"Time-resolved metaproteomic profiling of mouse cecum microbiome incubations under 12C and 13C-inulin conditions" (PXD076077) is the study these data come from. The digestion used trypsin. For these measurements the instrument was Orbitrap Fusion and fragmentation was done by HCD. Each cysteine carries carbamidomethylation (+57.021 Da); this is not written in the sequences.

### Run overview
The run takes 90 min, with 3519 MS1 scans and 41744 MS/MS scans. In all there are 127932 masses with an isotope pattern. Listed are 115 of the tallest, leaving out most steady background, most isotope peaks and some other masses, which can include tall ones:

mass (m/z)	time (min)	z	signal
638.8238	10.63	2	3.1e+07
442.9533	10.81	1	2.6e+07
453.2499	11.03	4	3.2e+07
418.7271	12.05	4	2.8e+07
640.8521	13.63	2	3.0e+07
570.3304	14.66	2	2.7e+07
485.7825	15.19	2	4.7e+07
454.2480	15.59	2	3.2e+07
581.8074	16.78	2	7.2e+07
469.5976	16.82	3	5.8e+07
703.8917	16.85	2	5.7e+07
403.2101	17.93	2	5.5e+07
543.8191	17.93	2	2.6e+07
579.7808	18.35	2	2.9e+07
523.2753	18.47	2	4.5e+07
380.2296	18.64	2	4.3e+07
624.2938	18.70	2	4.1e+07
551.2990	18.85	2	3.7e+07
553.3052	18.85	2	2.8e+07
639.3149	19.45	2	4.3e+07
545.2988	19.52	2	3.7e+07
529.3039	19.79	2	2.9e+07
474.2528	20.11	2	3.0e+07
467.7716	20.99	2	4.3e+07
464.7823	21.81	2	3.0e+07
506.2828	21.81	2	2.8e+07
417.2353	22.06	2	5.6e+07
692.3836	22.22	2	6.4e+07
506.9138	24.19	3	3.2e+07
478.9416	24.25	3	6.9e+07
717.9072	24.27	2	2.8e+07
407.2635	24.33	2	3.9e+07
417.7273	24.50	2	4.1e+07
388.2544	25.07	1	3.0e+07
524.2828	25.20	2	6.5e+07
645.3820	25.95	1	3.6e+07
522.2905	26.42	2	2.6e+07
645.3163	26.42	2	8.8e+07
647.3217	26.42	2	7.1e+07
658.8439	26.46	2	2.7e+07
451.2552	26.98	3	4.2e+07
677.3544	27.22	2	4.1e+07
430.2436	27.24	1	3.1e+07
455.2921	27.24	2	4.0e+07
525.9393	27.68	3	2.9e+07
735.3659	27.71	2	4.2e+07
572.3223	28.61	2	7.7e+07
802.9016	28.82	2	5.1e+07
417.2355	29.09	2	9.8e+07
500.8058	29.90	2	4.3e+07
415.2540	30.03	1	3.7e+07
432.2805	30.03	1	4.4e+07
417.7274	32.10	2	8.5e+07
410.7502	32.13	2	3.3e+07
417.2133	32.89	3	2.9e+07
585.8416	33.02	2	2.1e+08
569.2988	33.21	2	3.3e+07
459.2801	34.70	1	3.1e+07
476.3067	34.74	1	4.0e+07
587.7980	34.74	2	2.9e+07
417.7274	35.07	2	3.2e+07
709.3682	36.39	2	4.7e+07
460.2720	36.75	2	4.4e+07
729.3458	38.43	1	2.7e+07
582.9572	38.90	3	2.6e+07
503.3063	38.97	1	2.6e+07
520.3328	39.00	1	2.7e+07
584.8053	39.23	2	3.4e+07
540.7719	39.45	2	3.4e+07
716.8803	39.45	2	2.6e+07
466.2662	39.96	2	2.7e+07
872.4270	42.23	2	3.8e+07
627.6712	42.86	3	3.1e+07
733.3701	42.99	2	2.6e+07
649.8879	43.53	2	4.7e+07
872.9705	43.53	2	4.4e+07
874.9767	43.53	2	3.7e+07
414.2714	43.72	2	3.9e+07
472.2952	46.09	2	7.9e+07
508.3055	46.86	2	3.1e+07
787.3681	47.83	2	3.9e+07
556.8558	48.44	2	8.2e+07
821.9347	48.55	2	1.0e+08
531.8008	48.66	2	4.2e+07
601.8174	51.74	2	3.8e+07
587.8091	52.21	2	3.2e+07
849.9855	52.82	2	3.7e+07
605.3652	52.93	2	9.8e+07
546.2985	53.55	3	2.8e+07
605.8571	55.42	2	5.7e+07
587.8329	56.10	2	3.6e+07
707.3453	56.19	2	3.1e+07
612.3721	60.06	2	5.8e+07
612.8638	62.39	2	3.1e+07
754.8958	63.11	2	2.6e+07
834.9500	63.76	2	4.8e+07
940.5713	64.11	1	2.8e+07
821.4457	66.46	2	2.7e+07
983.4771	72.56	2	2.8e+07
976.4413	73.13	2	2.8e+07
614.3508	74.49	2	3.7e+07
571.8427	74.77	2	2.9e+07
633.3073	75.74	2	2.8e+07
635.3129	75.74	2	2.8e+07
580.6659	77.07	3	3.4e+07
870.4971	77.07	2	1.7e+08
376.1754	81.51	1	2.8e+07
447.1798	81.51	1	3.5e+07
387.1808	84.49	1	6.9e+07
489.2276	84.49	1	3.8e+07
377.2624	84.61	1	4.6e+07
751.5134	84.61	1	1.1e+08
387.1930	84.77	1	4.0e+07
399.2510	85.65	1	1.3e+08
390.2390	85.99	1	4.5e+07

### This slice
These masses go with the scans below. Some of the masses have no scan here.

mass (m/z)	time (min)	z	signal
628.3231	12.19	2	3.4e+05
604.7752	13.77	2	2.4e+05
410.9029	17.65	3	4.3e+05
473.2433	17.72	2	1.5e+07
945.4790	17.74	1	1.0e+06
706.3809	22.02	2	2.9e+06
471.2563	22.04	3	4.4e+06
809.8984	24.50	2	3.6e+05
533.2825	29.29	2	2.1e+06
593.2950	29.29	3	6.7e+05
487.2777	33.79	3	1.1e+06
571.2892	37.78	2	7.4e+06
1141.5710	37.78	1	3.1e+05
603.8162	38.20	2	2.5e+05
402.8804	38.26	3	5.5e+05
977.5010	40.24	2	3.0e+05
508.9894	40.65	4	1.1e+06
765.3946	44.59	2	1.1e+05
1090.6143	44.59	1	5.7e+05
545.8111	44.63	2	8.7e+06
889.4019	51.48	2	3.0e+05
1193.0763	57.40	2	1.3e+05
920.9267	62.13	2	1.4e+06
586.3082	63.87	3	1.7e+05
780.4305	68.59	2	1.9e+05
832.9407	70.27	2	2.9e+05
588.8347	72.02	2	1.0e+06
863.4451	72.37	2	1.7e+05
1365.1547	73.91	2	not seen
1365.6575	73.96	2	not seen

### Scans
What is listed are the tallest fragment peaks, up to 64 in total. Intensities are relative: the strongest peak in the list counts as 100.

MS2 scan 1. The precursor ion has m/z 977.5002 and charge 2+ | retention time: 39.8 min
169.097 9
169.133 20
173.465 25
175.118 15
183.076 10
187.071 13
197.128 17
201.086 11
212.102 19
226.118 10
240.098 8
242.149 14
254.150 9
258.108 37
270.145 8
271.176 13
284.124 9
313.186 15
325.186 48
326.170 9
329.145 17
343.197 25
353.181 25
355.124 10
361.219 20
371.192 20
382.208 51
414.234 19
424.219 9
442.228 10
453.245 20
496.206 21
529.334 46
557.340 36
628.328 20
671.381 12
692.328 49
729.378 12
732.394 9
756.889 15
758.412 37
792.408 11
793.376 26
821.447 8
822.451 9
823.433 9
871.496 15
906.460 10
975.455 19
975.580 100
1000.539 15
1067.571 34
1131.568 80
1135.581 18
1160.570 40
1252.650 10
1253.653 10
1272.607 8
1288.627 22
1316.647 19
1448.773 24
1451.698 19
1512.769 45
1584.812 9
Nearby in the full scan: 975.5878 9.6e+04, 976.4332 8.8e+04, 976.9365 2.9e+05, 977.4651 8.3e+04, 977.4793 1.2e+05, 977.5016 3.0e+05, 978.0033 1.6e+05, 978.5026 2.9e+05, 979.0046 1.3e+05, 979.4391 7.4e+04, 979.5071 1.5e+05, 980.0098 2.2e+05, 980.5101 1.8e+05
Fragment matches:
y4: 496.206
y6 +PV: 692.328
y7 +T: 793.376
y8 +I: 906.460
y10 +PQ: 1131.568
y12 +GQ: 1316.647
y14 +PV: 1512.769
y14++: 756.889
y15++ +A: 792.408
b2 +EA: 201.086
b3 +G: 258.108
b4 +I: 371.192
b5 +A: 442.228
b9: 823.433
y6-CH4SO: 628.328
y7-CH4SO: 729.378
y10-CH4SO: 1067.571
y12-CH4SO: 1252.650
y14-CH4SO: 1448.773
b2-H2O: 183.076
b3-H2O: 240.098
b4-H2O: 353.181
b5-H2O: 424.219
a4: 343.197
a5: 414.234
int AGI: 242.149
int PVG: 254.150
int AGIA: 313.186
int APVG: 325.186
int PVGQ: 382.208
y12-CH4SO 13C: 1253.653
Leading candidate: EAGIAPVGQPQITPVSM[+15.9949]DK (99%)
Apparently also in the isolation window: EDAGEYQCEISNPVSVR (2+), giving y1 175.118, y3 361.219, y5 557.340, y6 671.381, y7 758.412, y8 871.496, y9 1000.539, y10 1160.570, y11 1288.627, y12 1451.698

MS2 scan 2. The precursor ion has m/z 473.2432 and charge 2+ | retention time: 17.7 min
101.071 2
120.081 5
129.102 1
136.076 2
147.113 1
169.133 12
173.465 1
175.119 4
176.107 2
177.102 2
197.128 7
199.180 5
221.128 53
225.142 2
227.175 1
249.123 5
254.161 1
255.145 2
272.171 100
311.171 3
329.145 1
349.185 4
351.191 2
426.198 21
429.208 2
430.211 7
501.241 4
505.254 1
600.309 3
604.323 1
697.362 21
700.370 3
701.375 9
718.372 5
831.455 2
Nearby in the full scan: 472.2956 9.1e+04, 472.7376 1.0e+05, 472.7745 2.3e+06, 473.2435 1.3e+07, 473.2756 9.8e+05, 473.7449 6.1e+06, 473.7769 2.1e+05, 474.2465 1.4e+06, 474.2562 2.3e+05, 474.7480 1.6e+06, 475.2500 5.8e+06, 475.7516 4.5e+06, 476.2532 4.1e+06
Fragment matches:
y1 +R: 175.119
y2 +P: 272.171
y4 +ND: 501.241
y5 +V: 600.309
y6 +P: 697.362
y6++: 349.185
b2 +TF: 249.123
y2-H2O: 254.161
y2-NH3: 255.145
a2: 221.128
int PV-CO: 169.133
int PV: 197.128
int PVN: 311.171
int VND: 329.145
int PVND: 426.198
immonium F: 120.081
Leading candidate: TFPVNDPR (99%)

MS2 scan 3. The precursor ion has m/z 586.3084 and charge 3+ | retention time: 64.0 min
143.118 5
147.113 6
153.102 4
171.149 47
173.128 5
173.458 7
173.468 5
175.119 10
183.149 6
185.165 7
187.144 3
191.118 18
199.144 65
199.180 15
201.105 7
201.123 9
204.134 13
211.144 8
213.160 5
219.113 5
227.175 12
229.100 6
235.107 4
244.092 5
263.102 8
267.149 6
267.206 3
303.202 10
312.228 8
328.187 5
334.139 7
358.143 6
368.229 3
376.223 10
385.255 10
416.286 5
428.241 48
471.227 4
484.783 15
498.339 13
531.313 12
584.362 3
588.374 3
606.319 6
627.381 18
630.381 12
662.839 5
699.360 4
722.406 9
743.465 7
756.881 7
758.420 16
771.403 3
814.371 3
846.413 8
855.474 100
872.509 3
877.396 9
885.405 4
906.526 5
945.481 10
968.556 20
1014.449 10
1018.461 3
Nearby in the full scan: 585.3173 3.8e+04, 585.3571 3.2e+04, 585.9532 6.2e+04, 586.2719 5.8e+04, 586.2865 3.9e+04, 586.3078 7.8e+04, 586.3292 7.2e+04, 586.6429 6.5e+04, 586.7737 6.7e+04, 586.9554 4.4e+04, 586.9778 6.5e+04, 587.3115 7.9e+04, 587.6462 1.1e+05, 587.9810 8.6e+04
Fragment matches:
y1 +K: 147.113
y2 +G: 204.134
y3 +V: 303.202
y4 +I: 416.286
y5 +D: 531.313
y6 +V: 630.381
y7 +L: 743.465
y8 +E: 872.509
y12++: 662.839
b2 +AF: 219.113
b7: 814.371
b8 +A: 885.405
b9 +E: 1014.449
y8-NH3: 855.474
y8-NH3++: 428.241
a2: 191.118
int LVD: 328.187
Leading candidate: AFTIHDEAELVDIVGK (99%)

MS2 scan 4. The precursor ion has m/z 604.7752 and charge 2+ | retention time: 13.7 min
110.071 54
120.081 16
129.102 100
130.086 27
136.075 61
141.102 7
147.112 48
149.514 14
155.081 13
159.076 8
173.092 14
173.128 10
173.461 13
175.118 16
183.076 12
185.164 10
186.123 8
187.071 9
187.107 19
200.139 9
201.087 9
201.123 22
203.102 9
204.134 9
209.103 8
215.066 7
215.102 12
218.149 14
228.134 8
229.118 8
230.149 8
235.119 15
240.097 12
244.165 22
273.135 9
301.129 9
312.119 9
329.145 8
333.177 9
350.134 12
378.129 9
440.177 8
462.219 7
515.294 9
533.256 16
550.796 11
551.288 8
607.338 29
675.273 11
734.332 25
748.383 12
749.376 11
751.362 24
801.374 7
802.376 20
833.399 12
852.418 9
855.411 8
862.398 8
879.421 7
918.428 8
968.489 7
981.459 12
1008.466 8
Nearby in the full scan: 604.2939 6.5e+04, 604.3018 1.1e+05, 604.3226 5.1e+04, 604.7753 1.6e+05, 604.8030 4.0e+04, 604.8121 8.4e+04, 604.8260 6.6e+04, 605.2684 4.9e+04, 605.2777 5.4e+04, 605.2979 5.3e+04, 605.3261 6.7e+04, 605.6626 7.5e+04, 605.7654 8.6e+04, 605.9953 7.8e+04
Fragment matches:
y1 +K: 147.112
y2 +A: 218.149
y3 +D: 333.177
y4 +E: 462.219
y5 +A: 533.256
y7 +FA: 751.362
y8 +Q: 879.421
y9 +E: 1008.466
b2 +EA: 201.087
y1-H2O: 129.102
y1-NH3: 130.086
y2-H2O: 200.139
y2-NH3: 201.123
y7-NH3: 734.332
y8-NH3: 862.398
b2-H2O: 183.076
b3-H2O: 312.119
b4-H2O: 440.177
a2: 173.092
int AEQ: 329.145
immonium F: 120.081
Leading candidate: EAEQFAAEDAK (99%)

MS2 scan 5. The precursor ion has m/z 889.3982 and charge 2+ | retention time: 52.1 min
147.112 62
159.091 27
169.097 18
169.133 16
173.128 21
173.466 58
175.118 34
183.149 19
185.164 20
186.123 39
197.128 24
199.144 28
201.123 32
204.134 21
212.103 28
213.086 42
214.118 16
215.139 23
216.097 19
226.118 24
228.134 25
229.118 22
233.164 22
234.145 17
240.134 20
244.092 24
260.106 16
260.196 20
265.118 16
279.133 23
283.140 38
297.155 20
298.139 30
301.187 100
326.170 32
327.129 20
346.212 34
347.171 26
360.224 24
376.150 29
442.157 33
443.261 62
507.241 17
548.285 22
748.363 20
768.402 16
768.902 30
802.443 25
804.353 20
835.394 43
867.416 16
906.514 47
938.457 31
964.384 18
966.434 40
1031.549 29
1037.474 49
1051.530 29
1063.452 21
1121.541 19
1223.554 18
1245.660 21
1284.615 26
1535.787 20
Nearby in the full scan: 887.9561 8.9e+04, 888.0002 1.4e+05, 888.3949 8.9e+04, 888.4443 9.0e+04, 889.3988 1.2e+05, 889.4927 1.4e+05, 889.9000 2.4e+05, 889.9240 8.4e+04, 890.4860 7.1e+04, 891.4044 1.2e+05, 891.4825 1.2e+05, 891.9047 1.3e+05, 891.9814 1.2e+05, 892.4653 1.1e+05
Fragment matches:
y1 +K: 147.112
y3 +NV: 360.224
y5 +GM: 548.285
y7 +AE: 748.363
y8 +S: 835.394
y9 +M: 966.434
y10 +A: 1037.474
y11 +W: 1223.554
b3 +LPD: 326.170
a2: 183.149
immonium W: 159.091
Leading candidate: LPDNDWAMSAEGMNVK (99%)

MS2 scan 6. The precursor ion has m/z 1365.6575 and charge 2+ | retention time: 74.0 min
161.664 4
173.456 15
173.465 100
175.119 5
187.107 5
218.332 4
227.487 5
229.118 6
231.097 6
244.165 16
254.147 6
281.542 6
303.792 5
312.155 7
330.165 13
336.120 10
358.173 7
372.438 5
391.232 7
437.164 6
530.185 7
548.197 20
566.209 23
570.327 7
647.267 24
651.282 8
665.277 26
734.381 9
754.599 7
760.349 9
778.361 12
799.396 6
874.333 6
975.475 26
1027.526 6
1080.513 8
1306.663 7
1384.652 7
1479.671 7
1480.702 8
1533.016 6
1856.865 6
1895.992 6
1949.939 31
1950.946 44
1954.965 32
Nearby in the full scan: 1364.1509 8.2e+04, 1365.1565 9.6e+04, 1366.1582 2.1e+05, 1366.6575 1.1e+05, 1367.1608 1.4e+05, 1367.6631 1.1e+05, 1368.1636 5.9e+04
Fragment matches:
y2 +PK: 244.165
y3 +F: 391.232
y7: 734.381
y10 +SMQ: 1080.513
y18: 1949.939
y18++: 975.475
b3 +DGY: 336.120
b4 +T: 437.164
b5 +E: 566.209
b6 +V: 665.277
b7 +I: 778.361
b5-H2O: 548.197
b6-H2O: 647.267
b7-H2O: 760.349
int EV: 229.118
int TE: 231.097
int TEV-H2O: 312.155
int TEV: 330.165
int PPY: 358.173
int PPYLV: 570.327
y18 13C: 1950.946
Leading candidate: DGYTEVIPPYLVNDASMQGTGQFPK selected as M+3 (90%)

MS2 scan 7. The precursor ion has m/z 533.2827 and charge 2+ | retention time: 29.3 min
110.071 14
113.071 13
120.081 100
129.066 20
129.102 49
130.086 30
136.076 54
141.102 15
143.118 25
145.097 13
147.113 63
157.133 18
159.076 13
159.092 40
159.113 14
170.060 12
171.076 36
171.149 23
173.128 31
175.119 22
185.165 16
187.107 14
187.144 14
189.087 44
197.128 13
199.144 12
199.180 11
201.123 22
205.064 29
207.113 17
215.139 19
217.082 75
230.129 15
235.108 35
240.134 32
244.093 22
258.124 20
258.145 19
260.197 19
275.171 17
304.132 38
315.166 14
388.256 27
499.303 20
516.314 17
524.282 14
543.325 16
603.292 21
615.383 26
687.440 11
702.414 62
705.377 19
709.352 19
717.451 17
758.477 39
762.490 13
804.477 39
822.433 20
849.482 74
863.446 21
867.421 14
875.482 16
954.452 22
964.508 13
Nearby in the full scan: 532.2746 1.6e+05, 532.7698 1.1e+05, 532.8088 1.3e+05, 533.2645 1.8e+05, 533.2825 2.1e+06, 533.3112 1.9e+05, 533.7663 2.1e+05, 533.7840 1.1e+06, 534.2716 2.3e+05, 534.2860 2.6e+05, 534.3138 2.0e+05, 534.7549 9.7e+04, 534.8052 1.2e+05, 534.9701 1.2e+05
Fragment matches:
y1 +K: 147.113
y2 +Q: 275.171
y3 +L: 388.256
y4 +Q: 516.314
y5 +V: 615.383
y6 +S: 702.414
y7 +F: 849.482
y8 +D: 964.508
b2 +TD: 217.082
y1-H2O: 129.102
y1-NH3: 130.086
y2-NH3: 258.145
a2: 189.087
parent-H2O++: 524.282
int SVQ: 315.166
immonium F: 120.081
Leading candidate: TDFSVQLQK (99%)

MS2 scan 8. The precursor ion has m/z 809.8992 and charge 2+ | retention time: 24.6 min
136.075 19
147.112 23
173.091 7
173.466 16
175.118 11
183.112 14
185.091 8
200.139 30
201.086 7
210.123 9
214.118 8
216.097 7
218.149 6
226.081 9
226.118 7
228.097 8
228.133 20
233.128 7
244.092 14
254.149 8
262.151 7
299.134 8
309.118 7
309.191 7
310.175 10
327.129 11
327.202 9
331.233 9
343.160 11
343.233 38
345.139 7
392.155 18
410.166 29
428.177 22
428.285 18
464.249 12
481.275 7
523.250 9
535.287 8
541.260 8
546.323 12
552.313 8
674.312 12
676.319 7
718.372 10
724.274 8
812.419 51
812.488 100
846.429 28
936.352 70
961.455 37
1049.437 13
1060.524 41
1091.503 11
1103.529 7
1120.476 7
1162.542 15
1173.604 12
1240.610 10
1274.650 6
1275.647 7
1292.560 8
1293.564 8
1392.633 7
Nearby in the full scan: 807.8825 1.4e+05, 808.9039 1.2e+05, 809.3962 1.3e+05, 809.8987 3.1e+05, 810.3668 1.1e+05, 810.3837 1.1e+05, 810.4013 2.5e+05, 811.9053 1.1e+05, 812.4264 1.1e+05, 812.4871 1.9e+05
Fragment matches:
y1 +K: 147.112
y3 +AI: 331.233
y5 +SQ: 546.323
y7 +GD: 718.372
y9 +GA: 846.429
y10 +D: 961.455
y11 +V: 1060.524
y12 +I: 1173.604
y13 +T: 1274.650
b2 +EN: 244.092
b3 +T: 345.139
b2-H2O: 226.081
b3-H2O: 327.129
b4-H2O: 428.177
b5-H2O: 541.260
a2: 216.097
int VDGA: 343.160
y13 13C: 1275.647
Leading candidate: ENTTIVDGAGDSQAIK (98%)

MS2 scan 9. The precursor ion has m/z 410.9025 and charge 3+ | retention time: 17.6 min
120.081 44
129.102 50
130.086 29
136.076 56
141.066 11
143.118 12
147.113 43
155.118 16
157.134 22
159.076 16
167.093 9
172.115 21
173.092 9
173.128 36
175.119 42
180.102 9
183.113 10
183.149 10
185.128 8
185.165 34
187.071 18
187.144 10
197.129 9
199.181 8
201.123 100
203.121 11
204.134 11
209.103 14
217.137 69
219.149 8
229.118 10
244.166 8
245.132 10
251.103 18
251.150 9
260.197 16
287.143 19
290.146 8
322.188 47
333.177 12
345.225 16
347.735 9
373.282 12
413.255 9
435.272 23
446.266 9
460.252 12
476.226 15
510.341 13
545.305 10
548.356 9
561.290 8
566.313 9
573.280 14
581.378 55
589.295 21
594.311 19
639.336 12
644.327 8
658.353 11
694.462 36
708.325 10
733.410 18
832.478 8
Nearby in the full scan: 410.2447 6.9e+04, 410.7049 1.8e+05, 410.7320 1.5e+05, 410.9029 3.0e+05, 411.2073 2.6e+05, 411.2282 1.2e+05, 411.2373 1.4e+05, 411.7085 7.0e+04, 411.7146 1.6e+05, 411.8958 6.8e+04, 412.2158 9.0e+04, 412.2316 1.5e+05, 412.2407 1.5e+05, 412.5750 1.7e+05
Fragment matches:
y1 +K: 147.113
y2 +L: 260.197
y6: 733.410
y7 +V: 832.478
y10++ +IGE: 566.313
y1-H2O: 129.102
y1-NH3: 130.086
a2: 185.165
Leading candidate: VIGEVTEDKLK (40%); alternatively VLGEVTEDKLK (40%)
Mass alone cannot separate the I and L versions.

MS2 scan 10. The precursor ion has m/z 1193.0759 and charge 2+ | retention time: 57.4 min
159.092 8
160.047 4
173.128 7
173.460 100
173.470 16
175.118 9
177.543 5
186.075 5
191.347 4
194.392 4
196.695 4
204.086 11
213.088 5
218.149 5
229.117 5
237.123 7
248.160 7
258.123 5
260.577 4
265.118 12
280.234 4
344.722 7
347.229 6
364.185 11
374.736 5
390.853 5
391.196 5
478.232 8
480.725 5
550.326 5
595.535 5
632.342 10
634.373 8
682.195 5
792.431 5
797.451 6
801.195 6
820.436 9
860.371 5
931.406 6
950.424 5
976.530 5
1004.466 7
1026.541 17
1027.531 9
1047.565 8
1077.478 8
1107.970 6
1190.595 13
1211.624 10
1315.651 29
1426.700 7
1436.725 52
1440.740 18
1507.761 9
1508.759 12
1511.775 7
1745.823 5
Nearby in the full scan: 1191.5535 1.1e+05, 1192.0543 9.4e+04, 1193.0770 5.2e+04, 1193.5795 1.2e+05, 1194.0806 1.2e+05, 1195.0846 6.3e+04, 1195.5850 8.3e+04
Fragment matches: none made
Leading candidate: no reliable match

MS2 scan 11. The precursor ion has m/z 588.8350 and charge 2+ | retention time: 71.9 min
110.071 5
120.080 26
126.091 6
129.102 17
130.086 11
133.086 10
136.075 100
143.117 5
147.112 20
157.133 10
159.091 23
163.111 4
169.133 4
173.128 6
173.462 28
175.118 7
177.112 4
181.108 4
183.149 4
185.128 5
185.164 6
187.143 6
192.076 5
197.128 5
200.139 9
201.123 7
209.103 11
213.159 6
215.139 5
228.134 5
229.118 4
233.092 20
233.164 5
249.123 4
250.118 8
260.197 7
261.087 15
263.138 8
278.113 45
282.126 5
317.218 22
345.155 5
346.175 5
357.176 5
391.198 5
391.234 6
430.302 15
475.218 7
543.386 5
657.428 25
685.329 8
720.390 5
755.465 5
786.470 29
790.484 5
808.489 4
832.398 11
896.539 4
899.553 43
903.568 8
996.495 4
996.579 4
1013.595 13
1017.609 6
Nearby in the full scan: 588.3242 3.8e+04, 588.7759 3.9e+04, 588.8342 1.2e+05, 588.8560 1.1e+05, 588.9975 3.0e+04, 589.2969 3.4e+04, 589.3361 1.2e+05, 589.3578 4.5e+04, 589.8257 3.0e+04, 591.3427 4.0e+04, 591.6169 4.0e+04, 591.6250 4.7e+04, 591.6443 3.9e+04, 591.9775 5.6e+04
Fragment matches:
y1 +K: 147.112
y2 +I: 260.197
y3 +G: 317.218
y4 +L: 430.302
y5 +L: 543.386
y6 +N: 657.428
y7 +E: 786.470
y8 +L: 899.553
y9 +N: 1013.595
b2 +YN: 278.113
b3 +L: 391.198
y1-H2O: 129.102
y1-NH3: 130.086
y9-NH3: 996.579
b2-NH3: 261.087
a2: 250.118
int NL-CO: 200.139
int NL: 228.134
int NLE: 357.176
immonium Y: 136.075
Leading candidate: YNLENLLGIK (99%)

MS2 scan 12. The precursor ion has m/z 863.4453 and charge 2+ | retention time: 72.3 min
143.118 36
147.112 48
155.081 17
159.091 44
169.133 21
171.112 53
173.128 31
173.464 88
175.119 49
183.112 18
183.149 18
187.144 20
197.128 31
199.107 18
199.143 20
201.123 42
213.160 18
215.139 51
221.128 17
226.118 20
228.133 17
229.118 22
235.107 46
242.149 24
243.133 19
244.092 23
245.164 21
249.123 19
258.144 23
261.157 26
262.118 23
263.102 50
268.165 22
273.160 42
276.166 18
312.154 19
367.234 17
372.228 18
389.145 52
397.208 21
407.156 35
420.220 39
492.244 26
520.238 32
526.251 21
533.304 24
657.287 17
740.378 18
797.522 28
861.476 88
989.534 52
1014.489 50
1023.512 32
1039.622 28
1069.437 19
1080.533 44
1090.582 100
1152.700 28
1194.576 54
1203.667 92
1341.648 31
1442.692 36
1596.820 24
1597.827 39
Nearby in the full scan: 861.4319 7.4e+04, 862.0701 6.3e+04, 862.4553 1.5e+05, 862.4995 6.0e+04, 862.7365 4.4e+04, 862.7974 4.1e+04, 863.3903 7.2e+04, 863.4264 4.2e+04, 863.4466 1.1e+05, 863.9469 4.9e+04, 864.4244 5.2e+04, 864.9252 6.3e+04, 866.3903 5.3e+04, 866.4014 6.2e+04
Fragment matches:
y1 +K: 147.112
y3 +SY: 397.208
y4 +E: 526.251
y6 +TL: 740.378
y8 +PW: 1023.512
y9 +G: 1080.533
y10 +N: 1194.576
y11 +F: 1341.648
y12 +T: 1442.692
b2 +VA: 171.112
b4-H2O: 367.234
a2: 143.118
immonium W: 159.091
Leading candidate: VAITFNGPWTLESYK (99%)

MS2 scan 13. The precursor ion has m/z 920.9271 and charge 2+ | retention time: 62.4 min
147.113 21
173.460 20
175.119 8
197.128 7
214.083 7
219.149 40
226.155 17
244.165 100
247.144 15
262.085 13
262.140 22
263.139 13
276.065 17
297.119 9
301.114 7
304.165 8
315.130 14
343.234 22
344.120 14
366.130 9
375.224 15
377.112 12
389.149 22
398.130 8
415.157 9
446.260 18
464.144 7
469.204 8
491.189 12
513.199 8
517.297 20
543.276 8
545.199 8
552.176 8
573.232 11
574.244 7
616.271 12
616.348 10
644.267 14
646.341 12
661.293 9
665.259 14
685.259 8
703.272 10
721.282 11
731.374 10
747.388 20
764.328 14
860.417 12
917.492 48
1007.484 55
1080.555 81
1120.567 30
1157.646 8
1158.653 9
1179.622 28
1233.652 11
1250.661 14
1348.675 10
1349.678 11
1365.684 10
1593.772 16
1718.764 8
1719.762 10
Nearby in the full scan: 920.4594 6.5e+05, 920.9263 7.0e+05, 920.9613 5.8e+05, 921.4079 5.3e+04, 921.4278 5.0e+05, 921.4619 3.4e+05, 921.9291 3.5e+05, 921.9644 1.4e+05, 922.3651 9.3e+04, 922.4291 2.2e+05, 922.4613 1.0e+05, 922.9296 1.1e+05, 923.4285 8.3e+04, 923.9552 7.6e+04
Fragment matches:
y1 +K: 147.113
y2 +P: 244.165
y3 +V: 343.234
y5 +CI: 616.348
y6 +D: 731.374
y7 +E: 860.417
y8 +F: 1007.484
y9 +I: 1120.567
y10 +L: 1233.652
y11 +D: 1348.675
b7: 721.282
y2-H2O: 226.155
b3-H2O: 214.083
b4-H2O: 315.130
b7-H2O: 703.272
int TCD: 377.112
int CDL: 389.149
int STCD: 464.144
int FEDC: 552.176
y11 13C: 1349.678
Leading candidate: GSSTCDLIFEDCIVPK (99%)

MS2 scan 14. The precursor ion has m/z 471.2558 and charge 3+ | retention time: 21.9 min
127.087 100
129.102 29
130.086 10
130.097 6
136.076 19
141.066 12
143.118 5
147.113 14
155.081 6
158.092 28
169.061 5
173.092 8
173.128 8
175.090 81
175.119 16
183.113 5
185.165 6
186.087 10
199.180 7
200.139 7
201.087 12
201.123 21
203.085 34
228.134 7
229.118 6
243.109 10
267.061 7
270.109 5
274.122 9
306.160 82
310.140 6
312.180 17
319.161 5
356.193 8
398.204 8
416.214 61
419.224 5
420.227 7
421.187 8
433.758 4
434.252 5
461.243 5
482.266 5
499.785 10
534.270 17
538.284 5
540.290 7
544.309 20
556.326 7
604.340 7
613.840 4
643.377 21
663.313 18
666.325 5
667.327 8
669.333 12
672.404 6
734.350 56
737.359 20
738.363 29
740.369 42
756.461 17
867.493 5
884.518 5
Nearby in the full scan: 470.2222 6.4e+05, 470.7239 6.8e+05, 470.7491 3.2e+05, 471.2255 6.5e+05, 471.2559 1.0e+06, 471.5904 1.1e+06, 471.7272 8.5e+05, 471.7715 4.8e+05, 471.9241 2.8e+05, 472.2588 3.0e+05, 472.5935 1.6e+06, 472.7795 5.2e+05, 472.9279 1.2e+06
Fragment matches:
y1 +K: 147.113
y3 +GD: 319.161
y4 +P: 416.214
y5 +K: 544.309
y6 +V: 643.377
y7 +L: 756.461
y8 +Q: 884.518
y9++ +N: 499.785
y10++ +L: 556.326
y11++ +D: 613.840
b2 +NA: 186.087
y1-H2O: 129.102
y1-NH3: 130.086
y4-H2O: 398.204
y8-NH3: 867.493
y8-H2O++: 433.758
y8-NH3++: 434.252
b2-NH3: 169.061
a2: 158.092
int PGD: 270.109
int LNQ: 356.193
Leading candidate: NADLNQLVKPGDK (99%)

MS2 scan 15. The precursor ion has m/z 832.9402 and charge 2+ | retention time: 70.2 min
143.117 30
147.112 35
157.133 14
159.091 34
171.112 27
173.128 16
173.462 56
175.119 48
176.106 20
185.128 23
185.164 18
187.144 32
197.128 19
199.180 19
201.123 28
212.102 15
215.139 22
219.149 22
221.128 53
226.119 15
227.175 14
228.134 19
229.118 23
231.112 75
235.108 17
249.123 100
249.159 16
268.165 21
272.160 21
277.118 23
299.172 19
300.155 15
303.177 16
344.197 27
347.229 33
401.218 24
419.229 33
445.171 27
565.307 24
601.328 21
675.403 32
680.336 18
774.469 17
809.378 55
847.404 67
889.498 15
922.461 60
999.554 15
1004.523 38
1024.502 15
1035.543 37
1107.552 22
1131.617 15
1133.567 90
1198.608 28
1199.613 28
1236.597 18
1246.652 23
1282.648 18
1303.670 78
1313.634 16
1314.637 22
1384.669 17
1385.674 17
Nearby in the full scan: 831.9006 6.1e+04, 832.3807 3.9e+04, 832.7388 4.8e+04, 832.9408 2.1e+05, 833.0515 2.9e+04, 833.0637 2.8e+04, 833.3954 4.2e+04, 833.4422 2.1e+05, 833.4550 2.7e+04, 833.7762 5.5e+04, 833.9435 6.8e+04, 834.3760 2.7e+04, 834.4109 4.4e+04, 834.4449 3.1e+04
Fragment matches:
y1 +K: 147.112
y3 +SL: 347.229
y6 +TNL: 675.403
y7 +V: 774.469
y8 +D: 889.498
y9 +D: 1004.523
y10 +E: 1133.567
y11 +I: 1246.652
y12 +G: 1303.670
b2 +FT: 249.123
b4 +IG: 419.229
b2-H2O: 231.112
b3-H2O: 344.197
b4-H2O: 401.218
a2: 221.128
int TIG: 272.160
int GIE: 300.155
Leading candidate: FTIGIEDDVTNLSLK (99%)

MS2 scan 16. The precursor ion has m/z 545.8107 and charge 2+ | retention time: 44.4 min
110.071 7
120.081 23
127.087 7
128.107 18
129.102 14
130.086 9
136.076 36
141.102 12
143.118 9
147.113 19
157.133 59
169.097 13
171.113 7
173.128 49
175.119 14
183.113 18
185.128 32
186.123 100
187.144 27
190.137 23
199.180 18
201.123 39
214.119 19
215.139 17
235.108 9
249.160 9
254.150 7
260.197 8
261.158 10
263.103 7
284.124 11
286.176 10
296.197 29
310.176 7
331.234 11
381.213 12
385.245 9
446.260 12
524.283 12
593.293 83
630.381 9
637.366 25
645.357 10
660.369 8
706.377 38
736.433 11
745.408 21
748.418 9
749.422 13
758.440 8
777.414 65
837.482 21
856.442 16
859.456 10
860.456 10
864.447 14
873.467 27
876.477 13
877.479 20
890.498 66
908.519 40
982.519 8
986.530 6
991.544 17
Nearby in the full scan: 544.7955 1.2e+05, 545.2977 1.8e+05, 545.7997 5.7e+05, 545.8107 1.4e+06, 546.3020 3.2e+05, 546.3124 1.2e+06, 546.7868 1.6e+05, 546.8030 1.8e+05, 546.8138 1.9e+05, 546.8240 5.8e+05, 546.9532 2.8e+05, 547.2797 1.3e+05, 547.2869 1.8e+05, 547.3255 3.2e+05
Fragment matches:
y1 +K: 147.113
y2 +Y: 310.176
y3 +A: 381.213
y5 +PD: 593.293
y6 +L: 706.377
y7 +A: 777.414
y8 +L: 890.498
y9 +T: 991.544
b2 +VT: 201.123
b4 +LA: 385.245
y1-H2O: 129.102
y1-NH3: 130.086
y8-NH3: 873.467
b2-H2O: 183.113
b3-H2O: 296.197
a2: 173.128
int PDA: 284.124
int TLA: 286.176
immonium Y: 136.076
Leading candidate: VTLALPDAYK (99%)

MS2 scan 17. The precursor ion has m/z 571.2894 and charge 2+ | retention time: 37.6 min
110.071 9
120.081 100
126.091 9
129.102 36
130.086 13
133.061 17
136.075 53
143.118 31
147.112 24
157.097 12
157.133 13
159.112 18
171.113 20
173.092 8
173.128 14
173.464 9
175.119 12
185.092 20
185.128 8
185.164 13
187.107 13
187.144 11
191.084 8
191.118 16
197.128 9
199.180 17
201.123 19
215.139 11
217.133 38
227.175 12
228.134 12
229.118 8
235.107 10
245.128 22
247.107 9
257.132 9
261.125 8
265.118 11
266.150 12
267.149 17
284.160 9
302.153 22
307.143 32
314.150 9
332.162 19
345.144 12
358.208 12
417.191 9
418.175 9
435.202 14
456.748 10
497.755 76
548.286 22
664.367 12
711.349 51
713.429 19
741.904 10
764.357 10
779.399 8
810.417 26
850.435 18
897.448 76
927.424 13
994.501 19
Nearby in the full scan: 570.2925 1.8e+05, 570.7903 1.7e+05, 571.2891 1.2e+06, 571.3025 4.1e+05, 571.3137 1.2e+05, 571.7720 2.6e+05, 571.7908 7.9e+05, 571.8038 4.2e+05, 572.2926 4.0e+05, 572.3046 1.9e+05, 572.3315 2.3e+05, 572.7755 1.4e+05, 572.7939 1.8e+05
Fragment matches:
y1 +K: 147.112
y2 +C: 307.143
y3 +Q: 435.202
y4 +L: 548.286
y5 +Y: 711.349
y6 +V: 810.417
y7 +S: 897.448
y8 +P: 994.501
y8++: 497.755
b2 +FP: 245.128
b3 +S: 332.162
y1-H2O: 129.102
y1-NH3: 130.086
y3-H2O: 417.191
y3-NH3: 418.175
b3-H2O: 314.150
a2: 217.133
int PS-CO: 157.097
int SV-CO: 159.112
int PS: 185.092
int SV: 187.107
int PSV-H2O: 266.150
int PSV: 284.160
immonium F: 120.081
immonium Y: 136.075
Leading candidate: FPSVYLQCK (99%)

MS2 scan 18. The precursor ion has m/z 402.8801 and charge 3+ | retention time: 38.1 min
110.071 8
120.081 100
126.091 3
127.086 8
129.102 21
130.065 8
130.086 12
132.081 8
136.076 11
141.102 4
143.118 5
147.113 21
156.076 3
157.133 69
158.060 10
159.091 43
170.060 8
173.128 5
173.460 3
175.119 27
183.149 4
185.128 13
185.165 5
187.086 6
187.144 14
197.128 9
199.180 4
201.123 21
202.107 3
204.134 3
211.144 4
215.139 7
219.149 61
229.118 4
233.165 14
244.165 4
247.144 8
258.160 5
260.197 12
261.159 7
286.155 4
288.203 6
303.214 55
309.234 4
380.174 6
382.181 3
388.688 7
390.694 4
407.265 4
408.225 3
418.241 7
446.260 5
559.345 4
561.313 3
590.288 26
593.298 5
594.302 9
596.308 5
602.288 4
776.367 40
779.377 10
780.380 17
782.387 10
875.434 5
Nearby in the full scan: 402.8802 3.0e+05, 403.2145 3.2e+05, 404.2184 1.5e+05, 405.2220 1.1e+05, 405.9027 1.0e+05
Fragment matches:
y1 +R: 175.119
y2 +K: 303.214
y3 +D: 418.241
y5 +GD: 590.288
y6 +W: 776.367
y6++: 388.688
y7 +V: 875.434
b2 +AL: 185.128
y6-NH3++: 380.174
a2: 157.133
int FV-CO: 219.149
int LF-CO: 233.165
int FV: 247.144
int VW-CO: 258.160
int LF: 261.159
int VW: 286.155
immonium F: 120.081
immonium W: 159.091
Leading candidate: ALFVWGDDKR (99%)

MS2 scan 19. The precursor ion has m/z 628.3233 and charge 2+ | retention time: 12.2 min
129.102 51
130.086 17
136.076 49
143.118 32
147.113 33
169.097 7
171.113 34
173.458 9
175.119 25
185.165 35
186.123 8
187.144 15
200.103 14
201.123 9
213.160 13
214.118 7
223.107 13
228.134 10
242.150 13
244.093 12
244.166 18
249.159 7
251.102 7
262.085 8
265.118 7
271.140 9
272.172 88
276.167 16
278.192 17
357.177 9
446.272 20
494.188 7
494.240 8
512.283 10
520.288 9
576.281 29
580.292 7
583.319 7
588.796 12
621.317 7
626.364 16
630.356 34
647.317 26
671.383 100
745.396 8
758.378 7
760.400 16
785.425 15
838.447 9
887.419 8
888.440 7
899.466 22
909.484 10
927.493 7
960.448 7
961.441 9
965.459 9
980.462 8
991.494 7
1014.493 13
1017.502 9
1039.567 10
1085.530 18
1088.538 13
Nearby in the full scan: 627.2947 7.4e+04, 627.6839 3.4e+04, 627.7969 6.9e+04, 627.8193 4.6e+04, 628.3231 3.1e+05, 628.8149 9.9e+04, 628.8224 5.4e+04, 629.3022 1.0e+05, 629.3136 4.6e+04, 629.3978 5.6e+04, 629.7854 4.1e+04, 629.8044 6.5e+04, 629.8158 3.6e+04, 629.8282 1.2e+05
Fragment matches:
y1 +R: 175.119
y2 +T: 276.167
y4 +GL: 446.272
y6 +PQ: 671.383
y7 +N: 785.425
y8 +N: 899.466
y9 +D: 1014.493
y10 +A: 1085.530
b2 +VA: 171.113
b3 +A: 242.150
b4 +D: 357.177
a2: 143.118
Leading candidate: VAADNNPQGLTR (99%)
Apparently also in the isolation window: YSNEIAPAM[+15.9949]NK (2+), giving y1 147.113, b2 251.102, b4 494.188, y5 576.281, y6 647.317, y7 760.400

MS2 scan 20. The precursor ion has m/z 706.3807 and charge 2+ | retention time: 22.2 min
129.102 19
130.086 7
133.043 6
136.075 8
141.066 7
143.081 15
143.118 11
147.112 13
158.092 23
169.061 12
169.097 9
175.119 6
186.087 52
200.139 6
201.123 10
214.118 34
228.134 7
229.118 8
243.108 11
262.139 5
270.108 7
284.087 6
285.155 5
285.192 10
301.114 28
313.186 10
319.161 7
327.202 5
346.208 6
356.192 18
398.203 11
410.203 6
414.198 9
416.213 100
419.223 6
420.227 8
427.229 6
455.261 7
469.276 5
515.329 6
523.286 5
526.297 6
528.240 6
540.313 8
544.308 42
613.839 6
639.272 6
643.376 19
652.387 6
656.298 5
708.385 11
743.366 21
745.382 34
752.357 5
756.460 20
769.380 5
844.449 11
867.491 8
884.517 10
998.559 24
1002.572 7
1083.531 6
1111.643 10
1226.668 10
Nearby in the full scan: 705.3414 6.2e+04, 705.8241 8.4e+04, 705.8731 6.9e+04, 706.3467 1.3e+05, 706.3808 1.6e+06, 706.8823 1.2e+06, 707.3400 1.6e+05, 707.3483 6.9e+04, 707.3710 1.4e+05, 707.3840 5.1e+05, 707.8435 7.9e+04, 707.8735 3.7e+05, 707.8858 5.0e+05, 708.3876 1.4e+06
The same neutral mass as scan 14, at another charge and at about the same time. The peaks in common include scan 14's y1, y3, y4, y5, y6, y7, y8 and y11++.
Fragment matches:
y1 +K: 147.112
y2 +D: 262.139
y3 +G: 319.161
y4 +P: 416.213
y5 +K: 544.308
y6 +V: 643.376
y7 +L: 756.460
y8 +Q: 884.517
y9 +N: 998.559
y10 +L: 1111.643
y11 +D: 1226.668
y11++: 613.839
b2 +NA: 186.087
b3 +D: 301.114
b4 +L: 414.198
b5 +N: 528.240
b6 +Q: 656.298
b7 +L: 769.380
y1-H2O: 129.102
y1-NH3: 130.086
y4-H2O: 398.203
y5-H2O: 526.297
y6-H2O++: 313.186
y8-NH3: 867.491
b2-NH3: 169.061
b3-NH3: 284.087
b6-NH3: 639.272
b7-NH3: 752.357
a2: 158.092
int LN-CO: 200.139
int DL-CO: 201.123
int LN: 228.134
int DL: 229.118
int NQ: 243.108
int PGD: 270.108
int LNQ: 356.192
int NQLV: 455.261
int LNQL: 469.276
Leading candidate: NADLNQLVKPGDK (99%)

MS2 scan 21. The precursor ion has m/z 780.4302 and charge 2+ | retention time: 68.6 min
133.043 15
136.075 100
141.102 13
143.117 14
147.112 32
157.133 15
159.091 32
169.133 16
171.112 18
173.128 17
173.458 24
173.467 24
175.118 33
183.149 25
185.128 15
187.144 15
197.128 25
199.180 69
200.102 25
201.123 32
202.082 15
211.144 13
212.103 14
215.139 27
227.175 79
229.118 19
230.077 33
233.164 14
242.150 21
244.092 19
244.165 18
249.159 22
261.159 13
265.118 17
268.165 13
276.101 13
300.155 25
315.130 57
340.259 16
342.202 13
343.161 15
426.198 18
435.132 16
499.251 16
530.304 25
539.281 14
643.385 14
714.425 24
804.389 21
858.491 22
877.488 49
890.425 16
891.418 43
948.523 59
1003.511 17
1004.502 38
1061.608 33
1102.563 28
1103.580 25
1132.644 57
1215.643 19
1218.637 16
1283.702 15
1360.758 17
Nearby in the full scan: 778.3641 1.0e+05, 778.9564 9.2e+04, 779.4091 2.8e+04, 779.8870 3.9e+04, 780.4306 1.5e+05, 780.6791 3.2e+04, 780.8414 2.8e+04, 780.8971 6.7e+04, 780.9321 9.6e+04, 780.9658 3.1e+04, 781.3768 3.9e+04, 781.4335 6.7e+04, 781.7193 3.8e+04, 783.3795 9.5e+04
Fragment matches: none made
Leading candidate: unidentified

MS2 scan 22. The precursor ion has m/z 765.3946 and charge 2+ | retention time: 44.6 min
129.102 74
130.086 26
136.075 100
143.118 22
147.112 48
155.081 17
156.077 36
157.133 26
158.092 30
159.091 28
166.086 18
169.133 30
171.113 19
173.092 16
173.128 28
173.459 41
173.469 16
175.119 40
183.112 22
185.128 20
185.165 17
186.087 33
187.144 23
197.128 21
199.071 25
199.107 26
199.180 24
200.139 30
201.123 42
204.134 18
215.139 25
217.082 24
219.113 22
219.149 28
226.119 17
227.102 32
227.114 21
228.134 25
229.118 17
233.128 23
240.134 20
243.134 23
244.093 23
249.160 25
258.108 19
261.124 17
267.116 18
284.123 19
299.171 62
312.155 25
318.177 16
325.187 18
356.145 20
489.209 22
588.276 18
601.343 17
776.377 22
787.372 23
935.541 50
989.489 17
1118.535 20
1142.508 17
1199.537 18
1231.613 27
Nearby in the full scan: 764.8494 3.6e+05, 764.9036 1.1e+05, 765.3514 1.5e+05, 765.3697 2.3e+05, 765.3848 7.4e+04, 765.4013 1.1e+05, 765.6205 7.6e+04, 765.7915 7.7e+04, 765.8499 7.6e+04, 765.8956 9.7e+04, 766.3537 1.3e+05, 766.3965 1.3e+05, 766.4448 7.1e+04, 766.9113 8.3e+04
Fragment matches:
y1 +K: 147.112
y2 +G: 204.134
y3 +N: 318.177
y7: 776.377
y9 +NV: 989.489
y10 +E: 1118.535
y11 +L: 1231.613
b2 +NA: 186.087
b3 +L: 299.171
y1-H2O: 129.102
y1-NH3: 130.086
a2: 158.092
Leading candidate: NALLENVTLDENGK (99%)

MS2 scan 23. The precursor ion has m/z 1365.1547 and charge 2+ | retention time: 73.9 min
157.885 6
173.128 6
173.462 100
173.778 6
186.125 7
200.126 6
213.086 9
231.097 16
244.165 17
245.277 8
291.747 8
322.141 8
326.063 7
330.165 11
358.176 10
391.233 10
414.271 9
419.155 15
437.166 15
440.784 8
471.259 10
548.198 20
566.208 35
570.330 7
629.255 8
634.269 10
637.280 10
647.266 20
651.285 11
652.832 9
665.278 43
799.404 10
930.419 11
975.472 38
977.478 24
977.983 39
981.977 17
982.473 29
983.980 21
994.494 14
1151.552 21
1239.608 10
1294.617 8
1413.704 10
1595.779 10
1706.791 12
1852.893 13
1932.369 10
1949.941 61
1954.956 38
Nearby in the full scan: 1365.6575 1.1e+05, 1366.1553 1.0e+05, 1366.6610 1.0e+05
Fragment matches:
y2 +PK: 244.165
y3 +F: 391.233
y11: 1151.552
y17: 1852.893
y18 +P: 1949.941
y18++: 975.472
b4: 437.166
b5 +E: 566.208
b6 +V: 665.278
b4-H2O: 419.155
b5-H2O: 548.198
b6-H2O: 647.266
a6: 637.280
int GYT: 322.141
int TEV: 330.165
int PPY: 358.176
int IPPY: 471.259
int PPYLV: 570.330
Leading candidate: DGYTEVIPPYLVNDASMQGTGQFPK selected as M+2 (90%)

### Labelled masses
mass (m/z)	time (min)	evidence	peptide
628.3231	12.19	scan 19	VAADNNPQGLTR
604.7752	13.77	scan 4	EAEQFAAEDAK
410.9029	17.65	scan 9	VIGEVTEDKLK (only a guess)
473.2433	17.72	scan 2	TFPVNDPR
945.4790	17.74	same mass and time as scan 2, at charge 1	TFPVNDPR
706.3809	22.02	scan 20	NADLNQLVKPGDK
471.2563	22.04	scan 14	NADLNQLVKPGDK
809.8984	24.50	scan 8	ENTTIVDGAGDSQAIK
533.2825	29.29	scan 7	TDFSVQLQK
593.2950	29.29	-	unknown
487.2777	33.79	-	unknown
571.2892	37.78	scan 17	FPSVYLQCK
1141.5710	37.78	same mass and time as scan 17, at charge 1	FPSVYLQCK
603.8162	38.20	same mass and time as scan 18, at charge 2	ALFVWGDDKR
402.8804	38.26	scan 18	ALFVWGDDKR
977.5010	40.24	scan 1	EAGIAPVGQPQITPVSM[+15.9949]DK
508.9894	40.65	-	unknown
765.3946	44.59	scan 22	NALLENVTLDENGK
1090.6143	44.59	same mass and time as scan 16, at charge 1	VTLALPDAYK
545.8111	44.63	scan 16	VTLALPDAYK
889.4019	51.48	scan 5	LPDNDWAMSAEGMNVK
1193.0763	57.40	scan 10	unknown
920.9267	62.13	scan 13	GSSTCDLIFEDCIVPK
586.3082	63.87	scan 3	AFTIHDEAELVDIVGK
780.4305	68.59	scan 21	unknown
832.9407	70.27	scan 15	FTIGIEDDVTNLSLK
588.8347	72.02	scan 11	YNLENLLGIK
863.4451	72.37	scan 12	VAITFNGPWTLESYK
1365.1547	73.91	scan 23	DGYTEVIPPYLVNDASMQGTGQFPK selected as M+2
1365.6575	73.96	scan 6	DGYTEVIPPYLVNDASMQGTGQFPK selected as M+3